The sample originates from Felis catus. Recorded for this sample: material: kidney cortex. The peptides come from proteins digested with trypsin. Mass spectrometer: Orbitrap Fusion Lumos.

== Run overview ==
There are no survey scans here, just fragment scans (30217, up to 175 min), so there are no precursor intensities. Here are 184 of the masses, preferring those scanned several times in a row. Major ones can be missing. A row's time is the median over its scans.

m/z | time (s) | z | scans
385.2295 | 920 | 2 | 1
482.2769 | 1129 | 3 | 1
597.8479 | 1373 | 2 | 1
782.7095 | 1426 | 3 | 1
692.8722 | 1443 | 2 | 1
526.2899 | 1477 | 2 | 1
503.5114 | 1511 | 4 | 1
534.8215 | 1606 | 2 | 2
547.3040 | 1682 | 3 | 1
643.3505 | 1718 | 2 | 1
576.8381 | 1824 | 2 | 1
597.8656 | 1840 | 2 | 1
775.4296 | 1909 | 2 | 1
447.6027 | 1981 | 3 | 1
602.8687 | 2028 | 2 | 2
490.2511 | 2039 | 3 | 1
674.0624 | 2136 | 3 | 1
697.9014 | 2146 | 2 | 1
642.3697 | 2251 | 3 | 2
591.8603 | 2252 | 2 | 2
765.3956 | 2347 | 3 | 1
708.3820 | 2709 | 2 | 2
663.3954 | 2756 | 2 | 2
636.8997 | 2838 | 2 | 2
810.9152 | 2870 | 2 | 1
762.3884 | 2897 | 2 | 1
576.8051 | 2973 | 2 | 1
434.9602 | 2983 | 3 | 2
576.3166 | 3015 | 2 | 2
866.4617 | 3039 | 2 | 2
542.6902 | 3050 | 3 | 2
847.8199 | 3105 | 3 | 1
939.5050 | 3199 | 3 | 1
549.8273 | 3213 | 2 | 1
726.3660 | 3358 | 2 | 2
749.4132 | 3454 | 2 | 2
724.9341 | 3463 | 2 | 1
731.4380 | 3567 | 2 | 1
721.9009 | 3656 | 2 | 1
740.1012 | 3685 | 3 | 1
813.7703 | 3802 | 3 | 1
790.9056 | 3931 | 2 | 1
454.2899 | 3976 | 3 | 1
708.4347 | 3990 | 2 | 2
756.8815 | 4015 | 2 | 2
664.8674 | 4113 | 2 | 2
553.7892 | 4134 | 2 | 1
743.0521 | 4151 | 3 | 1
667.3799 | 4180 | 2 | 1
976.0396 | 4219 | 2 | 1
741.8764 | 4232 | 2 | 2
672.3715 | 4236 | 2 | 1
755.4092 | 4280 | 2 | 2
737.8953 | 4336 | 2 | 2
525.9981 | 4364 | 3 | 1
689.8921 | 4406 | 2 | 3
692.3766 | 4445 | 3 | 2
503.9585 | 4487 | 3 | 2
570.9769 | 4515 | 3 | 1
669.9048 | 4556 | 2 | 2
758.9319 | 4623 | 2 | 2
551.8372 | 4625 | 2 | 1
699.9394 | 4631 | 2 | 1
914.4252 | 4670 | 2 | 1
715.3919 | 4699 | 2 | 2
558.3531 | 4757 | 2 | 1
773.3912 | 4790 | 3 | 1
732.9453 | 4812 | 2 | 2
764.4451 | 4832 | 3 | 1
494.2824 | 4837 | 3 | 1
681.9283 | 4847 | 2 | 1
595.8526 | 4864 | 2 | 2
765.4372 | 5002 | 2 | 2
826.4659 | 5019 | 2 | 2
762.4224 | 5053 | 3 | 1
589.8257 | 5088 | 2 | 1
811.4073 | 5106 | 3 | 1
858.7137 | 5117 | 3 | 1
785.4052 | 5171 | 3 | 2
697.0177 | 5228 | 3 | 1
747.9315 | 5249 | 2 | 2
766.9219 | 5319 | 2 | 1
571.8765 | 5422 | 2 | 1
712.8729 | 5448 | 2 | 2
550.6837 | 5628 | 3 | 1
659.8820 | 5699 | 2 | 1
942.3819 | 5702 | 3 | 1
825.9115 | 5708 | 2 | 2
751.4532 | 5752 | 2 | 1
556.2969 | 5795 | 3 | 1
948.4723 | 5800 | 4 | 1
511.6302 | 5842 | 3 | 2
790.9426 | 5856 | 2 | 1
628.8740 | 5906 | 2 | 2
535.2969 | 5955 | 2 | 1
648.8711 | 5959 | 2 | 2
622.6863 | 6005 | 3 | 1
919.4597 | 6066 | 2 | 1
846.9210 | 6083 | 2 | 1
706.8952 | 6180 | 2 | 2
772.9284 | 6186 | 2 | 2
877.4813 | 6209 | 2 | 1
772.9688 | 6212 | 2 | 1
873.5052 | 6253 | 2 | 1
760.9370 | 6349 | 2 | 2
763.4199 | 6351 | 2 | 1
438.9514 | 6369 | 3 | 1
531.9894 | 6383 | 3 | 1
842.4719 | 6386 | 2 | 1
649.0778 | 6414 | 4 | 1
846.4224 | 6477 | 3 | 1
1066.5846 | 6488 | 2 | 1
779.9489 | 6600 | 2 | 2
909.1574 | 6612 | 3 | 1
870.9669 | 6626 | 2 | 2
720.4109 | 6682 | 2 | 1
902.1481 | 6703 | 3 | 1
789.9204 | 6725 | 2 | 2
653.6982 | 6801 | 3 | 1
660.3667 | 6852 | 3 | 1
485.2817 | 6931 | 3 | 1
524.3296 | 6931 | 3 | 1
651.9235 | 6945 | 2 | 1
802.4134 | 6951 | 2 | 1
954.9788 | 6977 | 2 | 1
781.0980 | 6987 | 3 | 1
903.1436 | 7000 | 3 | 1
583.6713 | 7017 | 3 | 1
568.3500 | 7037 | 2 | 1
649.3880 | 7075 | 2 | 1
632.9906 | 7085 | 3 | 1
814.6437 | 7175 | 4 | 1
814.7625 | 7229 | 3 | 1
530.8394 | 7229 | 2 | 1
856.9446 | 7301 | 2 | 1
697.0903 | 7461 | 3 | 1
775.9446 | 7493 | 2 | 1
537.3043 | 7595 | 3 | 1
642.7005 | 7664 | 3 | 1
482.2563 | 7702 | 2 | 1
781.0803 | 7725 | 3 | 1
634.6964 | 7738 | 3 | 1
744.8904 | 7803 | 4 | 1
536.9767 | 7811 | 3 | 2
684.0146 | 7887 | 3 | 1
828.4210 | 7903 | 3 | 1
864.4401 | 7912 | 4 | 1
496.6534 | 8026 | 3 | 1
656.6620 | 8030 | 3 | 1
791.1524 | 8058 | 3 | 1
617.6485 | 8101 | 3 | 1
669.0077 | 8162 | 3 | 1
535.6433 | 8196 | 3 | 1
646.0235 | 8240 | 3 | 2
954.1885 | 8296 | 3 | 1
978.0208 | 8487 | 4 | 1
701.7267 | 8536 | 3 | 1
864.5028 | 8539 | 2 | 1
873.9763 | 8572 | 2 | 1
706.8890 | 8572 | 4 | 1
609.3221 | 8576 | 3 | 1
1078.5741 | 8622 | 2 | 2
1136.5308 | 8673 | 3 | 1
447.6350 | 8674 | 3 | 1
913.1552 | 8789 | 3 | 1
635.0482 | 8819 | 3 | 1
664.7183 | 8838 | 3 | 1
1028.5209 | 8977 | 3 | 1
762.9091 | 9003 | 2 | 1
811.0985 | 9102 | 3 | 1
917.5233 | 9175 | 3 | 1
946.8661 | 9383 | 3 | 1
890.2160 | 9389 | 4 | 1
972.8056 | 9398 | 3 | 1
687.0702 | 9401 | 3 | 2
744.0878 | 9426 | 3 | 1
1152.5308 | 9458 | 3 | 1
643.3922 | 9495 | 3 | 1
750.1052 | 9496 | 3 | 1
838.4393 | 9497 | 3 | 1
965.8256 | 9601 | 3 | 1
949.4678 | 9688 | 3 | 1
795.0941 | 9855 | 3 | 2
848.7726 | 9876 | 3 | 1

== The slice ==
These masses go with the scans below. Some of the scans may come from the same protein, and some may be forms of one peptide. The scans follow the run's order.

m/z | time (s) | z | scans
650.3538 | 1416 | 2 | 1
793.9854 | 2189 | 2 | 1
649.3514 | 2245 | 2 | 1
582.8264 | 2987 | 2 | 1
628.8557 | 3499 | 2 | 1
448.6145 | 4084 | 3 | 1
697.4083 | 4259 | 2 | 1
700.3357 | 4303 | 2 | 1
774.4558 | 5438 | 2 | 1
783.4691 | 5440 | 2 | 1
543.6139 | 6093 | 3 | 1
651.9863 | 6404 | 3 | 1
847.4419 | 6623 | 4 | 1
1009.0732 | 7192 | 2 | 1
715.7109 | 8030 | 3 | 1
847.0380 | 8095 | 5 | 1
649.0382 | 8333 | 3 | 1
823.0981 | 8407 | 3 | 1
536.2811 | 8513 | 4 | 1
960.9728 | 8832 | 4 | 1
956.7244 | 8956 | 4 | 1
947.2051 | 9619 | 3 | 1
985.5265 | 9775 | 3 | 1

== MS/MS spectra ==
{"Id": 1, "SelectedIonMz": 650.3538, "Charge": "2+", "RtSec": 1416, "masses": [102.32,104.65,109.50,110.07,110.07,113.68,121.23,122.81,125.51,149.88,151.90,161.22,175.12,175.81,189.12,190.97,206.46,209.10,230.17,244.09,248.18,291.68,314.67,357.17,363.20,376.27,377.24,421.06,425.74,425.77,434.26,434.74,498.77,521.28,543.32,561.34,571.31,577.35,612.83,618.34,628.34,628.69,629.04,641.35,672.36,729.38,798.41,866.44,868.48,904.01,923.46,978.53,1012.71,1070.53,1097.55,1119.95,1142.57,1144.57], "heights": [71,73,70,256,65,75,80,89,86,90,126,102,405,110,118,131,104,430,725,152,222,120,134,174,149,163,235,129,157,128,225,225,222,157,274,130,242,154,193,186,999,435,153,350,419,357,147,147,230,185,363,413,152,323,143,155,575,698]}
Fragment annotation:
ion	m/z
y1 +R	175.12
y5	628.34
y5 2+	314.67
y6 +T	729.38
y7 +H	866.44
y8 +G	923.46
b1 +(+229.16)-F	377.24
b2 +G	434.26
b3 +H	571.31
b4 +T	672.36
b6 +PV	868.48
b6 2+	434.74
b7 2+ +Q	498.77
b6-H2O 2+	425.74
b7-H2O	978.53
a3	543.32
parent-H2O 2+	641.35
int VQE	357.17
imm. H	110.07
intact tag	230.17
Peptide: (+229.16)-FGHTPVQER (very high, 99%)

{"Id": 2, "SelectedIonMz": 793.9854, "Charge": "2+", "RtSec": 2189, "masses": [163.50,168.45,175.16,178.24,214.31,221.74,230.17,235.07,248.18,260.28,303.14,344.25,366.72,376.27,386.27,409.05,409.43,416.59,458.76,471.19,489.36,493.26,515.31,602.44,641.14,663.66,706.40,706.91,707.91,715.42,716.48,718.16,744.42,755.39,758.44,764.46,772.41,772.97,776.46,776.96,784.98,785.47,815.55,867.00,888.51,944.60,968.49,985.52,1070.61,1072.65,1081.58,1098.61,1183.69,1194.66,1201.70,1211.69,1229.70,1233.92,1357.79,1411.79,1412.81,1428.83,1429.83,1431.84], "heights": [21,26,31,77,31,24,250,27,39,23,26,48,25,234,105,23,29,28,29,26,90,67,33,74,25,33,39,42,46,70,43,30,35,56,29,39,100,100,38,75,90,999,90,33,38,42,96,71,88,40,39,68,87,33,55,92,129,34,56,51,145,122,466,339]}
Fragment annotation:
ion	m/z
y1 +K(+229.16)	376.27
y2 +L	489.36
y3 +I	602.44
y4 +N	716.48
y5 +V	815.55
y6 +E	944.60
y7 +Q	1072.65
y8 +E	1201.70
b1 +(+229.16)-R	386.27
b2 +E	515.31
b4 +QE	772.41
b6 +VN	985.52
b6 2+	493.26
b7 +I	1098.61
b8 +L	1211.69
y8-H2O	1183.69
b4-NH3	755.39
b6-NH3	968.49
b7-NH3	1081.58
b8-NH3	1194.66
a7	1070.61
parent-H2O 2+	784.98
parent-NH3 2+	785.47
intact tag	230.17
Peptide: (+229.16)-REQEVNILK(+229.16) (very high, 99%)

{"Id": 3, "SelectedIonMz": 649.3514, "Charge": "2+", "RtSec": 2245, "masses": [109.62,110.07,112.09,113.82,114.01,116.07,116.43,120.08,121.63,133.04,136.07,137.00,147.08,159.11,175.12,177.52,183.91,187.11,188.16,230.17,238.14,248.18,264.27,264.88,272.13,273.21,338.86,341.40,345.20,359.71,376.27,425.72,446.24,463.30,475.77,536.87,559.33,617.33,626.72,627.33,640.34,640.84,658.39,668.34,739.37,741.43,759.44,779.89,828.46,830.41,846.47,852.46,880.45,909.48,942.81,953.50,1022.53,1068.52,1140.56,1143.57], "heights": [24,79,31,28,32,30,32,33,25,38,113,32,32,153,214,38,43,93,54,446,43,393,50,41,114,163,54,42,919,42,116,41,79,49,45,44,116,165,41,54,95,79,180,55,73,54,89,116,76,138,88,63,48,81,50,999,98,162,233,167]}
Fragment annotation:
ion	m/z
y1 +R	175.12
y6	739.37
y7 +I	852.46
y8 +T	953.50
b1 +(+229.16)-N(+0.98)	345.20
b2 +T	446.24
b3 +I	559.33
b4 +V	658.39
b5 +T	759.44
b6 +S	846.47
y2-NH3	272.13
b5-H2O	741.43
b6-H2O	828.46
parent-H2O 2+	640.34
parent-NH3 2+	640.84
imm. R-NH3	112.09
imm. Y	136.07
intact tag	230.17
Peptide: (+229.16)-N(+0.98)TIVTSYNR (very high, 99%)

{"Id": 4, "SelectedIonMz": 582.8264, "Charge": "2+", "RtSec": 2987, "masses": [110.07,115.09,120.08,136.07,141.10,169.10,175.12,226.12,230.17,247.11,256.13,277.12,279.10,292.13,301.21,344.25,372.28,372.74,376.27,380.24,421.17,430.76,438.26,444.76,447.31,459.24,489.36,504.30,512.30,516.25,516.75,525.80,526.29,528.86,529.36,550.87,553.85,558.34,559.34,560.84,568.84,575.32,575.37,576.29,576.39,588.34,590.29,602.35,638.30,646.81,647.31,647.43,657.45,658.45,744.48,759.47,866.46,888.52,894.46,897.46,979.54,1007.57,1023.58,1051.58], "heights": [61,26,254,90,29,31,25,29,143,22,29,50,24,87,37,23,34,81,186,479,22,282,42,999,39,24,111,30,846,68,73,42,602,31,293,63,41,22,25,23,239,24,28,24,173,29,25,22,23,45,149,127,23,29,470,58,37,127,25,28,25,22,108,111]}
Fragment annotation:
ion	m/z
y1 +K(+229.16)	376.27
y2 +L	489.36
y3 +S	576.39
y4 +A	647.43
y5 +P	744.48
y5 2+	372.74
b3 +SGF	292.13
b4 +E	421.17
int PAS	256.13
imm. F	120.08
intact tag	230.17
Peptide: SGFEPASLK(+229.16) (very high, 99%)

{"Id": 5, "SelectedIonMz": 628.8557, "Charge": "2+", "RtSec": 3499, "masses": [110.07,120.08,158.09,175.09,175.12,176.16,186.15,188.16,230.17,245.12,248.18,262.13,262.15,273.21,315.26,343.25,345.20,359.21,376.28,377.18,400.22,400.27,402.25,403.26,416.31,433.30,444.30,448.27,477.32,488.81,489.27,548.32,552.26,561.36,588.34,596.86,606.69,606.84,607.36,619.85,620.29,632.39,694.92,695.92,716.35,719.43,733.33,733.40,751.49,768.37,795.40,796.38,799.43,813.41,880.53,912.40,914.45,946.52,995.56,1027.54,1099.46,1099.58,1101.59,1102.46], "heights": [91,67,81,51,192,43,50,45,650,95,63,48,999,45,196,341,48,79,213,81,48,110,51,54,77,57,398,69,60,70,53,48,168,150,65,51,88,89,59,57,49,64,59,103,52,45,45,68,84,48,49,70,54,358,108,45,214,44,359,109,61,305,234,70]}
Fragment annotation:
ion	m/z
y1 +R	175.12
y2 +S	262.15
y3 +D	377.18
y7	813.41
y8 +T	914.45
b1 +(+229.16)-L	343.25
b2 +T	444.30
b5 +PPL	751.49
b6 +E	880.53
b7 +D	995.56
y1-NH3	158.09
y2-NH3	245.12
y7-H2O	795.40
y7-NH3	796.38
a1	315.26
a2	416.31
parent-H2O 2+	619.85
int PPLED	552.26
intact tag	230.17
Peptide: (+229.16)-LTPPLEDSR (very high, 99%)

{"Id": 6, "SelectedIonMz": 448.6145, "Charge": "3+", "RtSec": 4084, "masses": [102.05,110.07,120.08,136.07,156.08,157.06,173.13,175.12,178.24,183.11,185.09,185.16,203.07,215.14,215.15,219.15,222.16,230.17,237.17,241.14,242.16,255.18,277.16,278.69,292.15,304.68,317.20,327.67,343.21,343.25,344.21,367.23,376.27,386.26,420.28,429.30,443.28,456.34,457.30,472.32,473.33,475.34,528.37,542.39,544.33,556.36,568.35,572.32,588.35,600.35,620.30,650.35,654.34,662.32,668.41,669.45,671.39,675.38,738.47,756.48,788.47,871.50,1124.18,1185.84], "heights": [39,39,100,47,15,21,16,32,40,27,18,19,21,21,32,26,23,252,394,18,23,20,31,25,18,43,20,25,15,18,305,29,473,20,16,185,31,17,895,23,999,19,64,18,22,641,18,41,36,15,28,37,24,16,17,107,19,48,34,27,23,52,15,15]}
Fragment annotation:
ion	m/z
y1 +K(+229.16)	376.27
y2 +P	473.33
y2 2+	237.17
y3 +D	588.35
y4 +S	675.38
y5 +L	788.47
b1 +(+229.16)-N	344.21
b2 +I	457.30
b3 +V	556.36
b4 +L	669.45
b5 +S	756.48
b6 +D	871.50
b5-H2O	738.47
a2	429.30
a3	528.37
int SD	203.07
intact tag	230.17
Peptide: (+229.16)-NIVLSDPK(+229.16) (very high, 99%)

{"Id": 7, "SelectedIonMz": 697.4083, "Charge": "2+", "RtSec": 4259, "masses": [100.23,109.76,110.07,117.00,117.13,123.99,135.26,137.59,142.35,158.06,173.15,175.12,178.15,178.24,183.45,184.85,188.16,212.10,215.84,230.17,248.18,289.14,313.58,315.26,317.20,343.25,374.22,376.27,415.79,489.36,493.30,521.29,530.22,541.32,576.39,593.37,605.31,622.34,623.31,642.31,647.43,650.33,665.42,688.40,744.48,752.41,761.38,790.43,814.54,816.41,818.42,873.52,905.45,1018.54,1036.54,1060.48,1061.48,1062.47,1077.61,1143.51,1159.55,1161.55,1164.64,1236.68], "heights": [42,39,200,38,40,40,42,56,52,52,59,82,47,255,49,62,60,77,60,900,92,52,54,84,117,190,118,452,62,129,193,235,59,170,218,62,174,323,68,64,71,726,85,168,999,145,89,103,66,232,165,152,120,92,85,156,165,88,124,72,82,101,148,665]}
Relative to scan 4, this peptide measures about 229.16 Da heavier. Shared peaks include that scan's y1, y2, y3, y4 and y5. Shifted by that mass: scan 4's b3 to 521.29, b4 to 650.33.
Fragment annotation:
ion	m/z
y1 +K(+229.16)	376.27
y2 +L	489.36
y3 +S	576.39
y4 +A	647.43
y5 +P	744.48
y6 +E	873.52
y8 +GF	1077.61
b1 +(+229.16)-S	317.20
b2 +G	374.22
b3 +F	521.29
b4 +E	650.33
b6 +PA	818.42
b7 +S	905.45
b8 +L	1018.54
a3	493.30
a4	622.34
a6	790.43
parent-H2O 2+	688.40
intact tag	230.17
Peptide: (+229.16)-SGFEPASLK(+229.16) (very high, 99%)
Probably mixed in: (+229.16)-IM(+15.99)DPNIVGNEHYDVAR, 3+, precursor 696.68. Ions: y1 175.12, b3 605.31, y5 623.31, b5 816.41, y9 1060.48, y10 1159.55

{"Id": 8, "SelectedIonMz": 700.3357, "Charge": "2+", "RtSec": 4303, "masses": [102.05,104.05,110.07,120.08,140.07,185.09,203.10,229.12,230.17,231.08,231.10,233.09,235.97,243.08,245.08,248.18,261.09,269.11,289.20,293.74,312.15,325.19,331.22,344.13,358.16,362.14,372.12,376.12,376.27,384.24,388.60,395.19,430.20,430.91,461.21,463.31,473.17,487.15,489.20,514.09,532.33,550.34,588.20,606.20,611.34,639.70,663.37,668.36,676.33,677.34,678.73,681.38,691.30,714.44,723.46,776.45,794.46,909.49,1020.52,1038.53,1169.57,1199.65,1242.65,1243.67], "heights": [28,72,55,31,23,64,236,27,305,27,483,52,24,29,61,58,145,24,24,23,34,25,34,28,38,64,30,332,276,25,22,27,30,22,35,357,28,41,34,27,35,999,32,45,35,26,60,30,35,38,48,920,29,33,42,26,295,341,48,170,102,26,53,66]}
Fragment annotation:
ion	m/z
y1 +K(+229.16)	376.27
y2 +S	463.31
y3 +S	550.34
y4 +M	681.38
y5 +L	794.46
y6 +D	909.49
y7 +E	1038.53
y8 +M	1169.57
b2 +TE	231.10
b3 +M	362.14
b5 +ED	606.20
y3-H2O	532.33
y4-H2O	663.37
y5-H2O	776.45
y7-H2O	1020.52
b3-H2O	344.13
b4-H2O	473.17
b5-H2O	588.20
a2	203.10
int DL	229.12
int EM-CO	233.09
int EM-H2O	243.08
int ED	245.08
int EM	261.09
int EDL	358.16
int MED	376.12
int MEDL	489.20
imm. E	102.05
imm. M	104.05
intact tag	230.17
Peptide: TEMEDLMSSK(+229.16) (very high, 99%)

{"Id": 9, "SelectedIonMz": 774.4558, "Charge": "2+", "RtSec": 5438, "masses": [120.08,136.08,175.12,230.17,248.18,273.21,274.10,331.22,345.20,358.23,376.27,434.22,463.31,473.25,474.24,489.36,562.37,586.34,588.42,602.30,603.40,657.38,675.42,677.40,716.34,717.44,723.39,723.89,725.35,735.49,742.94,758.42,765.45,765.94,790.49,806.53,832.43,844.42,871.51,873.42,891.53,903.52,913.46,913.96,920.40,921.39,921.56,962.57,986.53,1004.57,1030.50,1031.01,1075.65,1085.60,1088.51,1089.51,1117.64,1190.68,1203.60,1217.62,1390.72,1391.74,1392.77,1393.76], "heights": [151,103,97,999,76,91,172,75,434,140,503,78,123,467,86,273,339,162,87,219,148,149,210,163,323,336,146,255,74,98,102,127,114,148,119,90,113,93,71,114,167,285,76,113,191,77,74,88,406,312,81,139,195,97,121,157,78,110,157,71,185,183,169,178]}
Fragment annotation:
ion	m/z
y1 +K(+229.16)	376.27
y2 +S	463.31
y3 +V	562.37
y4 +D	677.40
y5 +L	790.49
y6 +T	891.53
y7 +A	962.57
y8 +L	1075.65
y9 +D	1190.68
b1 +(+229.16)-Q	358.23
b2 +D	473.25
b3 +L	586.34
b4 +A	657.38
b5 +T	758.42
b6 +L	871.51
b7 +D	986.53
b8 +V	1085.60
parent-H2O 2+	765.45
parent-NH3 2+	765.94
intact tag	230.17
Peptide: (+229.16)-QDLATLDVSK(+229.16) (very high, 99%)

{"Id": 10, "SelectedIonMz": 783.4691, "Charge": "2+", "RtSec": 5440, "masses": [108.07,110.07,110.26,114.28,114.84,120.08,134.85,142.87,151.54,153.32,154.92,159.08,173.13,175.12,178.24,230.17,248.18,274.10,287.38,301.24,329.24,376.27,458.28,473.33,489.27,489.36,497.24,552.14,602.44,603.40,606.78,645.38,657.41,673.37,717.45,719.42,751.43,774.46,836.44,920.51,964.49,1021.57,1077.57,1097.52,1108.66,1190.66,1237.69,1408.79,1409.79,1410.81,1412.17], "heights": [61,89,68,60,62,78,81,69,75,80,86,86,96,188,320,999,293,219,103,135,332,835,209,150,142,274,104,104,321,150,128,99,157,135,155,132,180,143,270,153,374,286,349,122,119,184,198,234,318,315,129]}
Fragment annotation:
ion	m/z
y1 +K(+229.16)	376.27
y2 +L	489.36
y3 +L	602.44
y7	1108.66
y8 +E	1237.69
b1 +(+229.16)-V	329.24
b2 +E	458.28
b4 +SQ	673.37
b5 +Y	836.44
b6 +Q	964.49
b7 +L	1077.57
b8 +L	1190.66
a1	301.24
a4	645.38
parent-H2O 2+	774.46
intact tag	230.17
Peptide: (+229.16)-VESQYQLLK(+229.16) (very high, 99%)

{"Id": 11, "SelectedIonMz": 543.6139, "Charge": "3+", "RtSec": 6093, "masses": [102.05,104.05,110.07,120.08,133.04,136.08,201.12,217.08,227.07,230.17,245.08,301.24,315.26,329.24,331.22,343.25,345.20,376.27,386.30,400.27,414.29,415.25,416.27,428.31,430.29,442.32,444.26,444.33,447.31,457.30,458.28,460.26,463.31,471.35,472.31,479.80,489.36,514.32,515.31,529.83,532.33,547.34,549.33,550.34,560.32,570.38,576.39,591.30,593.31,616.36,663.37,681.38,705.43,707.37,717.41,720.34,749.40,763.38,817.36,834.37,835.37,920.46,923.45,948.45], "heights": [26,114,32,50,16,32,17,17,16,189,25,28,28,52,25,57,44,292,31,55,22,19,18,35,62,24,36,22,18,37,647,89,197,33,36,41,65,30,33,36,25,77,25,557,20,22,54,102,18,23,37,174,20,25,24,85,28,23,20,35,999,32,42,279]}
Relative to scan 8, this peptide measures about 229.16 Da heavier. Shared peaks include that scan's y1, y2, y3 and y4. Shifted by that mass: that scan's b2 to 460.26, b3 to 591.30, b5 to 835.37.
Fragment annotation:
ion	m/z
y1 +K(+229.16)	376.27
y2 +S	463.31
y3 +S	550.34
y4 +M	681.38
b1 +(+229.16)-T	331.22
b2 +E	460.26
b3 +M	591.30
b4 +E	720.34
b5 +D	835.37
b6 +L	948.45
y3-H2O	532.33
y4-H2O	663.37
b5-H2O	817.36
a6	920.46
int ED-CO	217.08
int ED-H2O	227.07
int ED	245.08
imm. E	102.05
imm. M	104.05
intact tag	230.17
Peptide: (+229.16)-TEMEDLMSSK(+229.16) (very high, 99%)

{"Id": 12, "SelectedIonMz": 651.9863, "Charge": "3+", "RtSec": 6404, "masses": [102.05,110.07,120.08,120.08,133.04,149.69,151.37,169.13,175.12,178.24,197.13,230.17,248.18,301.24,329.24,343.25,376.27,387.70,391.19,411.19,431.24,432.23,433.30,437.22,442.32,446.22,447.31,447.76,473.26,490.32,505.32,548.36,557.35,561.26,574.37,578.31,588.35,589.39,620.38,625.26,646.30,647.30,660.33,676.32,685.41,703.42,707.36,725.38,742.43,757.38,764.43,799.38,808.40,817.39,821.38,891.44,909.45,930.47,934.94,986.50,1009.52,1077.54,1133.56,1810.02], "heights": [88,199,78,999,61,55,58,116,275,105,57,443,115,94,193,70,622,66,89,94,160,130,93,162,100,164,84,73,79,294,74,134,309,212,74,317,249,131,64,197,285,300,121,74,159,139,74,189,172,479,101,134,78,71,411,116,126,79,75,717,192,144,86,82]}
Fragment annotation:
ion	m/z
y1 +R	175.12
y5	625.26
y7 +PV	821.38
y7 2+	411.19
b1 +(+229.16)-V	329.24
b2 +L	442.32
b3 +D	557.35
b4 +Q	685.41
b5 +G	742.43
b7 +ED	986.50
b8 +F	1133.56
y5-CH4SO	561.26
y6-CH4SO	660.33
y7-CH4SO	757.38
a1	301.24
imm. E	102.05
imm. F	120.08
intact tag	230.17
Peptide: (+229.16)-VLDQGEDFPVSEM(+15.99)SR (very high, 99%)

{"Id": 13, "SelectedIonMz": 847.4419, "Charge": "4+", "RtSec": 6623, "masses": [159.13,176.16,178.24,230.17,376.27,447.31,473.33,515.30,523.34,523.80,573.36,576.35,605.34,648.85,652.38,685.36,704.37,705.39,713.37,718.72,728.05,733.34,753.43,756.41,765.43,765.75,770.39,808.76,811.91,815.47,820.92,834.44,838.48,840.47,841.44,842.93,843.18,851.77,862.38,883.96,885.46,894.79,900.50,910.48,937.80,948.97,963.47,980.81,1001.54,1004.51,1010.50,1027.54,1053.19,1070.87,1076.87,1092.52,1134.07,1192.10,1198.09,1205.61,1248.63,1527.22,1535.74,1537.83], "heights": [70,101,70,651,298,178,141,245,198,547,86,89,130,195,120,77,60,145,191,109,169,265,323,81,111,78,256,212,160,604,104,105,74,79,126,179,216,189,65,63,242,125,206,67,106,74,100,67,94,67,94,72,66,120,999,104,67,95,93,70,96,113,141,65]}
Fragment annotation:
ion	m/z
y1 +K(+229.16)	376.27
y2 +A	447.31
y3 +E	576.35
y4 +E	705.39
y5 +E	834.44
y6 +E	963.47
y7 +E	1092.52
y8 +L	1205.61
y11 2+ +K(+229.16)EQ	910.48
y16 3+	885.46
y19 3+ +MED	1010.50
b4	733.34
b5 +E	862.38
b11 2+	1027.54
b11 3+	685.36
b12 3+ +Q	728.05
b13 3+ +L	765.75
b14 3+ +E	808.76
b15 3+ +E	851.77
b16 3+ +E	894.79
b17 3+ +E	937.80
b18 3+ +E	980.81
parent-H2O 4+	842.93
parent-NH3 4+	843.18
intact tag	230.17
Peptide: (+229.16)-QMEDEK(+229.16)NSFK(+229.16)EQLEEEEEAK(+229.16) (very high, 99%)

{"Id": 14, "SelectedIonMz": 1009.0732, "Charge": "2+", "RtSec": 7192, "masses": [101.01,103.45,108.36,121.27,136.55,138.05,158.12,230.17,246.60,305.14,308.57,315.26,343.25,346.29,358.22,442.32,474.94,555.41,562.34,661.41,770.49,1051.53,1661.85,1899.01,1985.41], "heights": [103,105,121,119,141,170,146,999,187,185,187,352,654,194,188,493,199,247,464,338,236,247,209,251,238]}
Fragment annotation:
ion	m/z
y3 +GEK(+229.16)	562.34
y4 +V	661.41
y7 +C(+57.02)TE	1051.53
b1 +(+229.16)-I	343.25
b2 +V	442.32
b3 +L	555.41
b5 +TN	770.49
a1	315.26
intact tag	230.17
Peptide: (+229.16)-IVLTNPVC(+57.02)TEVGEK(+229.16) (very high, 99%)

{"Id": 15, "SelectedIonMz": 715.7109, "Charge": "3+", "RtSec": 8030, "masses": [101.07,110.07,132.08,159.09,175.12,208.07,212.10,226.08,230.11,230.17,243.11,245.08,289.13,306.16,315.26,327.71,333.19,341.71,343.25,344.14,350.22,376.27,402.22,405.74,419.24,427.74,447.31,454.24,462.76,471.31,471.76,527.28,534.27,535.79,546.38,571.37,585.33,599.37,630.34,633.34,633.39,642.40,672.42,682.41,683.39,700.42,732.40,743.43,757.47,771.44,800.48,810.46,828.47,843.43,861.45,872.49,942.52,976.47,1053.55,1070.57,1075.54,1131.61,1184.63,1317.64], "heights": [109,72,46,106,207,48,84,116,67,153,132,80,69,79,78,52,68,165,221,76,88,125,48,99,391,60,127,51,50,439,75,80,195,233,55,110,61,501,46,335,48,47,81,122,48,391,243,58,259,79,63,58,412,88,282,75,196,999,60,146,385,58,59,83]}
Fragment annotation:
ion	m/z
y1 +R	175.12
y2 +M	306.16
y3 +I	419.24
y4 +D	534.27
y5 +V	633.34
y6 +V	732.40
y7 +E	861.45
y8 +D	976.47
y9 +V	1075.54
y11 +NQ	1317.64
b1 +(+229.16)-L	343.25
b2 +Q	471.31
b3 +Q	599.37
b4 +T	700.42
b5 +Q	828.47
b6 +N	942.52
b7 +Q	1070.57
y2-NH3	289.13
y3-NH3	402.22
y7-H2O	843.43
b4-H2O	682.41
b4-NH3	683.39
b5-H2O	810.46
b7-NH3	1053.55
a1	315.26
a3	571.37
a4	672.42
a5	800.48
int QT-H2O	212.10
int QT	230.11
int QN	243.11
int DE	245.08
int VDE	344.14
imm. Q	101.07
intact tag	230.17
Peptide: (+229.16)-LQQTQNQVDEVVDIMR (very high, 99%)
Probably mixed in: (+229.16)-LIDAETTASAWPNVAK(+229.16), 3+, precursor 715.74. Ions: y1 376.27, y2 447.31, y3 546.38, b4 642.40, y5 757.47, b5 771.44, b6 872.49, b9 1131.61

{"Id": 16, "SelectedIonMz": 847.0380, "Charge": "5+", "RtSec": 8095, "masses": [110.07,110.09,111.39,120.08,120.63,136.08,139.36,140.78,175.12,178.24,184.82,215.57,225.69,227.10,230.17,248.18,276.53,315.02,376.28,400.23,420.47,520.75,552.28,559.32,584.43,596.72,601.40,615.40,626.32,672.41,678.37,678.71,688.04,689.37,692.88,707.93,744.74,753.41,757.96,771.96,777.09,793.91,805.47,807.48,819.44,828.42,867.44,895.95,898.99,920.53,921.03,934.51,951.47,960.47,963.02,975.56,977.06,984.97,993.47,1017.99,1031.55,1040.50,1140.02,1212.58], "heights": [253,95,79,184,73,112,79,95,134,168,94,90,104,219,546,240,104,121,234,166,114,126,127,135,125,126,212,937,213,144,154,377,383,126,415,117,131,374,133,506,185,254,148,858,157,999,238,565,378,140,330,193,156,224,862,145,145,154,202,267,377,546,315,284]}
Fragment annotation:
ion	m/z
y1 +R	175.12
y3 +PQ	400.23
y5 +PE	626.32
y9 2+	692.88
y11 2+ +SD	793.91
y12 2+ +F	867.44
y13 2+ +G	895.95
y14 2+ +E	960.47
y15 2+ +D	1017.99
y17 2+ +DE	1140.02
b3 +(+229.16)-ESL	559.32
b4 +L	672.41
b7 2+ +SLK(+229.16)	615.40
b10 2+ +PSE	771.96
b11 2+ +A	807.48
b13 2+ +PE	920.53
b14 2+ +L	977.06
y14-H2O 2+	951.47
imm. F	120.08
intact tag	230.17
Peptide: (+229.16)-ESLLSLK(+229.16)PSEAPELDEDEGFSDWSQK(+229.16)PEPQR (very high, 99%)

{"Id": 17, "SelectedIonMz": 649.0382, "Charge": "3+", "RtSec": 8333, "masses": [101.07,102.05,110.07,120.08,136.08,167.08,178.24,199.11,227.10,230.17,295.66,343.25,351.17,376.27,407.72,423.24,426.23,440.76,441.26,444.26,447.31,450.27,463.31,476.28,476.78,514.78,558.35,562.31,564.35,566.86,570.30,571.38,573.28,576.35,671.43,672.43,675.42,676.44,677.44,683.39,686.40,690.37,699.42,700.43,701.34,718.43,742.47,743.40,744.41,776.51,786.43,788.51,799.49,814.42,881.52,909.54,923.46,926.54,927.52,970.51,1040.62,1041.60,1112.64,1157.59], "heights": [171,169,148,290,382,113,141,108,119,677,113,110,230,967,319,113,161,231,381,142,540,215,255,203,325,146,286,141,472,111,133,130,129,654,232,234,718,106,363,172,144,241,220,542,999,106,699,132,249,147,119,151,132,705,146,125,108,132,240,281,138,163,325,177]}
Fragment annotation:
ion	m/z
y1 +K(+229.16)	376.27
y2 +A	447.31
y3 +E	576.35
y4 +V	675.42
y5 +I	788.51
b3 +(+229.16)-NDN	573.28
b4 +Q	701.34
b5 +I	814.42
b8 +LTE	1157.59
y3-H2O	558.35
a5	786.43
imm. Q	101.07
imm. E	102.05
intact tag	230.17
Peptide: (+229.16)-NDNQILTEIVEAK(+229.16) (very high, 99%)

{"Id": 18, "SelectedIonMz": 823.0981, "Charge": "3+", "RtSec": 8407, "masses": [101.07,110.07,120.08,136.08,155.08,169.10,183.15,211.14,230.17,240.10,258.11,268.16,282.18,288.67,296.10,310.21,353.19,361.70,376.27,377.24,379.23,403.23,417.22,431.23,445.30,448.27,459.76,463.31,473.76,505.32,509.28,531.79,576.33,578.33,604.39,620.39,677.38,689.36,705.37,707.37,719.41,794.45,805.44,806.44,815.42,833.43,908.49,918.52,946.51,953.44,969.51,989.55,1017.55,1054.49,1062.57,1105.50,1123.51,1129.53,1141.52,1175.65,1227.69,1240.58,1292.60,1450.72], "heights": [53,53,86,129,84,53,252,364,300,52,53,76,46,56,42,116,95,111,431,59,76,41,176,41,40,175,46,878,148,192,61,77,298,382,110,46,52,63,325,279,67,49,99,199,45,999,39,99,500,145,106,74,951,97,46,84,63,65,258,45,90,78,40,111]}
Fragment annotation:
ion	m/z
y1 +K(+229.16)	376.27
y2 +S	463.31
y3 +N(+0.98)	578.33
y4 +E	707.37
y6 +MD	953.44
y7 +T	1054.49
y8 +S	1141.52
y9 +V	1240.58
y11 +PL	1450.72
b1 +(+229.16)-F	377.24
b2 +A	448.27
b3 +Q	576.33
b4 +E	705.37
b5 +Q	833.43
b6 +I	946.51
b7 +A	1017.55
b9 +PL	1227.69
y2-H2O	445.30
y4-H2O	689.36
y8-H2O	1123.51
b5-H2O	815.42
a4	677.38
a5	805.44
a6	918.52
a7	989.55
int AP	169.10
int PL-CO	183.15
int PL	211.14
int QE-H2O	240.10
int QE	258.11
int IAP	282.18
int PLV	310.21
imm. Q	101.07
imm. F	120.08
intact tag	230.17
Peptide: (+229.16)-FAQEQIAPLVSTMDEN(+0.98)SK(+229.16) (very high, 99%)

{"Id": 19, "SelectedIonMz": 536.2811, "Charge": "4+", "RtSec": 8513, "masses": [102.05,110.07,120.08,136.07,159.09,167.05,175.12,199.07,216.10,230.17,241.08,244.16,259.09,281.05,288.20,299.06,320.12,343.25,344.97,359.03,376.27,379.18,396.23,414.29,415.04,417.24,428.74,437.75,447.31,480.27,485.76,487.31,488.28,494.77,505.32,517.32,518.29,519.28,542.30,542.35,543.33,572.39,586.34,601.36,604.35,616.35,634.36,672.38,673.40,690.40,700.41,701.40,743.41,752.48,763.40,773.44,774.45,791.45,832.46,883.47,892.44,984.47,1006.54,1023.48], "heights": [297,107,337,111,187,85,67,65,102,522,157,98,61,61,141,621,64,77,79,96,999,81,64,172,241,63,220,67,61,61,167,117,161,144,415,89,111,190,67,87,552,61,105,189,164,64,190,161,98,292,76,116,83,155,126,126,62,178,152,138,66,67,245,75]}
Fragment annotation:
ion	m/z
y1 +K(+229.16)	376.27
y2 +E	505.32
y3 +E	634.36
y4 +E	763.40
y5 +E	892.44
y6 +M	1023.48
b1 +(+229.16)-I	343.25
b2 +A	414.29
b3 +E	543.33
b4 +F	690.40
b5 +T	791.45
b7 +TN	1006.54
y2-H2O	487.31
y2-H2O 2+	244.16
y3-H2O	616.35
b5-H2O	773.44
int TN	216.10
int EE-H2O	241.08
int EE	259.09
imm. E	102.05
imm. F	120.08
intact tag	230.17
Peptide: (+229.16)-IAEFTTNLMEEEEK(+229.16) (very high, 99%)

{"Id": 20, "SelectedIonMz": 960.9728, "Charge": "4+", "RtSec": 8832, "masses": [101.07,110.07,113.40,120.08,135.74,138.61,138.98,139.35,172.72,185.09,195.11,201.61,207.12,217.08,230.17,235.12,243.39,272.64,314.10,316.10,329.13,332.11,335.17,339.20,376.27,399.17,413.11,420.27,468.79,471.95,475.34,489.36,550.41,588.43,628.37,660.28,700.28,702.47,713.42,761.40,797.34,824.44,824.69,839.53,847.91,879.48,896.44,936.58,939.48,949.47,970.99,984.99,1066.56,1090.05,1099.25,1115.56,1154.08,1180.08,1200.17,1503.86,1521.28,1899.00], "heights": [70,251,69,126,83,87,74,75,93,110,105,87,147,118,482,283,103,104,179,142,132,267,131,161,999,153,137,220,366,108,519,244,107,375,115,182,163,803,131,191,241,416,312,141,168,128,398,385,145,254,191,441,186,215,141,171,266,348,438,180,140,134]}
Fragment annotation:
ion	m/z
y1 +K(+229.16)	376.27
y2 +I	489.36
b6	761.40
b17 2+	949.47
b18 2+ +A	984.99
b20 2+ +PL	1090.05
b21 2+ +Q	1154.08
int C(+57.02)AP	329.13
int PLQ	339.20
imm. Q	101.07
imm. H	110.07
imm. F	120.08
intact tag	230.17
Peptide: (+229.16)-SSQSAALLGVTDHGPSC(+57.02)APLQMFTEEEM(+15.99)MIK(+229.16) isolated at M+1 (very low, 25%); alternatively (+229.16)-SSQSAALLGVTDHGPSC(+57.02)APLQMFTEEEMM(+15.99)IK(+229.16) isolated at M+1 (very low, 20%); alternatively (+229.16)-SSQSAALLGVTDHGPSC(+57.02)APLQM(+15.99)FTEEEMMIK(+229.16) isolated at M+1 (very low, 10%); alternatively something else (low, 45%)
The doubt is over which residue is modified.

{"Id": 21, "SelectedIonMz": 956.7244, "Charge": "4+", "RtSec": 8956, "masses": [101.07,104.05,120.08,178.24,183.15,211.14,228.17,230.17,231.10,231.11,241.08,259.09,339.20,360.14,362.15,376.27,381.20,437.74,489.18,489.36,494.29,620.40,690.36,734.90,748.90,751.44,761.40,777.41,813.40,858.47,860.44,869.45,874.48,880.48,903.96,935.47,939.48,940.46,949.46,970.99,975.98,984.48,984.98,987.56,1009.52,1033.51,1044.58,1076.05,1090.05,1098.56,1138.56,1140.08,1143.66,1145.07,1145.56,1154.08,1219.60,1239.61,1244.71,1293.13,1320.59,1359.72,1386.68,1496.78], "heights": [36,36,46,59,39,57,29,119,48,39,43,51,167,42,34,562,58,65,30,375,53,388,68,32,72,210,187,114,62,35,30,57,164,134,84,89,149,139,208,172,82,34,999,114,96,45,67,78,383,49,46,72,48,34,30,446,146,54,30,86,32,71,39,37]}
Fragment annotation:
ion	m/z
y1 +K(+229.16)	376.27
y2 +I	489.36
y3 +M	620.40
y4 +M	751.44
y5 +E	880.48
y6 +E	1009.52
y7 +E	1138.56
y8 +T	1239.61
y9 +F	1386.68
b5	690.36
b6 +A	761.40
b7 +L	874.48
b8 +L	987.56
b9 +G	1044.58
b10 +V	1143.66
b11 +T	1244.71
b12 +D	1359.72
b13 +H	1496.78
b13 2+	748.90
b14 2+ +G	777.41
b16 2+ +PS	869.45
b17 2+ +C(+57.02)	949.46
b18 2+ +A	984.98
b19 2+ +P	1033.51
b20 2+ +L	1090.05
b21 2+ +Q	1154.08
b22 2+ +M	1219.60
b23 2+ +F	1293.13
b16-H2O 2+	860.44
b17-H2O 2+	940.46
b18-H2O 2+	975.98
b21-H2O 2+	1145.07
b21-NH3 2+	1145.56
int PL-CO	183.15
int PL	211.14
int TE	231.10
int EE-H2O	241.08
int EE	259.09
int PLQ	339.20
int TEE	360.14
int TEEE	489.18
imm. Q	101.07
imm. M	104.05
imm. F	120.08
intact tag	230.17
Peptide: (+229.16)-SSQSAALLGVTDHGPSC(+57.02)APLQMFTEEEMMIK(+229.16) (very high, 99%)

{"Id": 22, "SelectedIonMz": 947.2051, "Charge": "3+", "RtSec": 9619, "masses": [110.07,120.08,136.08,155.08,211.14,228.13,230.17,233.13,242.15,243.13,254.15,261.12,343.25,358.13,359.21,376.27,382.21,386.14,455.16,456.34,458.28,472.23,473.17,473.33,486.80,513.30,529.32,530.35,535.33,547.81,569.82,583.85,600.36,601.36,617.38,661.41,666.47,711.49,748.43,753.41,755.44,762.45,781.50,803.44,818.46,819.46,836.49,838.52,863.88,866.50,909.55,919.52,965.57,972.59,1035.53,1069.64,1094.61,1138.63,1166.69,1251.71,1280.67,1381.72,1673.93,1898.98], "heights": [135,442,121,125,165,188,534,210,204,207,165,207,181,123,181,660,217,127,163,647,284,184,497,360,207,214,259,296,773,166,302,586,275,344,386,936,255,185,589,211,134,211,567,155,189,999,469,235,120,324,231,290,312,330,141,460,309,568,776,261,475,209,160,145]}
Fragment annotation:
ion	m/z
y1 +K(+229.16)	376.27
y4 +PTS	661.41
y5 +T	762.45
y7 +PL	972.59
y7 2+	486.80
y8 +P	1069.64
y8 2+	535.33
y9 +P	1166.69
y9 2+	583.85
b1 +(+229.16)-L	343.25
b2 +L	456.34
b4 +PI	666.47
b5 +D	781.50
b6 +G	838.52
b7 +A	909.55
b9 +ND	1138.63
b10 +L	1251.71
int LP	211.14
int DGAN	358.13
imm. F	120.08
intact tag	230.17
Peptide: (+229.16)-LLPIDGANDLFFQPPPLTPTSK(+229.16) (very high, 99%)

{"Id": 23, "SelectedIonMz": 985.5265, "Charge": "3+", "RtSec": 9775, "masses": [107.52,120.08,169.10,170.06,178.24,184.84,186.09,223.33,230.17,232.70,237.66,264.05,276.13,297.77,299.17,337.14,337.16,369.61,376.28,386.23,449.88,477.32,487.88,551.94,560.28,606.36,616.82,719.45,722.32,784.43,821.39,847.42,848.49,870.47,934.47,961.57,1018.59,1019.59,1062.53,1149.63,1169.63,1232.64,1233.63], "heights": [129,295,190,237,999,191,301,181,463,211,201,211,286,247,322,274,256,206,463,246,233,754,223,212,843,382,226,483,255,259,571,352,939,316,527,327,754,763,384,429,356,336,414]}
Fragment annotation:
ion	m/z
y1 +K(+229.16)	376.28
y2 +T	477.32
y3 +E	606.36
y4 +I	719.45
y5 +E	848.49
y6 +I	961.57
y7 +G	1018.59
y8 +M	1149.63
b4	722.32
b5 +V	821.39
b6 +I	934.47
b7 +Q	1062.53
b9 +GL	1232.64
b6-CH4SO	870.47
int QG	186.09
int FQ	276.13
int IQG	299.17
imm. F	120.08
intact tag	230.17
y7 isotope	1019.59
b9 isotope	1233.63
Peptide: (+229.16)-M(+15.99)EESVIQGLFQQGLMGIEIETK(+229.16) (very high, 99%)

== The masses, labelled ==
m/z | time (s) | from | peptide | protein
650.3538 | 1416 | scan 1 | (+229.16)-FGHTPVQER | VNN1
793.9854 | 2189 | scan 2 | (+229.16)-REQEVNILK(+229.16) | MYH9
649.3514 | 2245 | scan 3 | (+229.16)-N(+0.98)TIVTSYNR | ACO2
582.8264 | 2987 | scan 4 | SGFEPASLK(+229.16) | MYH9
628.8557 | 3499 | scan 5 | (+229.16)-LTPPLEDSR | EPHX1
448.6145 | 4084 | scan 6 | (+229.16)-NIVLSDPK(+229.16) | ECHDC3
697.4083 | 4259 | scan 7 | (+229.16)-SGFEPASLK(+229.16) | MYH9
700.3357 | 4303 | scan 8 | TEMEDLMSSK(+229.16) | MYH9
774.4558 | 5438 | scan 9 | (+229.16)-QDLATLDVSK(+229.16) | EIF2S3
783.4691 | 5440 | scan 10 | (+229.16)-VESQYQLLK(+229.16) | IKBIP
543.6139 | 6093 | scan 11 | (+229.16)-TEMEDLMSSK(+229.16) | MYH9
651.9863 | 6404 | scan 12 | (+229.16)-VLDQGEDFPVSEM(+15.99)SR | ERP29
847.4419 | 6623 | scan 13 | (+229.16)-QMEDEK(+229.16)NSFK(+229.16)EQLEEEEEAK(+229.16) | MYH9
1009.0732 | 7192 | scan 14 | (+229.16)-IVLTNPVC(+57.02)TEVGEK(+229.16) | EIF2S3
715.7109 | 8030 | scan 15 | (+229.16)-LQQTQNQVDEVVDIMR | VAMP3
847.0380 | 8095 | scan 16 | (+229.16)-ESLLSLK(+229.16)PSEAPELDEDEGFSDWSQK(+229.16)PEPQR | LSP1
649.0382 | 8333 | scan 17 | (+229.16)-NDNQILTEIVEAK(+229.16) | OGA
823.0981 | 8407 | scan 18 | (+229.16)-FAQEQIAPLVSTMDEN(+0.98)SK(+229.16) | ACADSB
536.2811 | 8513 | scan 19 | (+229.16)-IAEFTTNLMEEEEK(+229.16) | MYH9
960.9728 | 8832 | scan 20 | (+229.16)-SSQSAALLGVTDHGPSC(+57.02)APLQMFTEEEM(+15.99)MIK(+229.16) isolated at M+1 (only a guess) | ACADSB, if the peptide is right
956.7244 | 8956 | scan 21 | (+229.16)-SSQSAALLGVTDHGPSC(+57.02)APLQMFTEEEMMIK(+229.16) | ACADSB
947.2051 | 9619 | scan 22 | (+229.16)-LLPIDGANDLFFQPPPLTPTSK(+229.16) | OGA
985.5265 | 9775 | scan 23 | (+229.16)-M(+15.99)EESVIQGLFQQGLMGIEIETK(+229.16) | ACADSB

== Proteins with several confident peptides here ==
- Scans 2, 4, 7, 8, 11, 13 and 19: 5 peptides of Myosin-9 (MYH9, A0ABI7YXZ1). These scans cover residues 39-47, 1022-1035, 1186-1194, 1354-1373 and 1525-1534 of its 1981 residues.
- Scans 9 and 14: 2 peptides of protein-synthesizing GTPase (EIF2S3, A0ABI7Y8D6). These scans cover residues 18-27 and 427-440 of its 472 residues.
- Scans 17 and 22: 2 peptides of GH84 domain-containing protein (OGA, A0ABI7X6M0). These scans cover residues 479-491 and 692-713 of its 916 residues.
- Scans 18, 21 and 23: 3 peptides of Short/branched chain specific acyl-CoA dehydrogenase, mitochondrial (ACADSB, A0ABI7X857). These scans cover residues 71-101 and 107-146 of its 468 residues. Scan 20 may belong here too.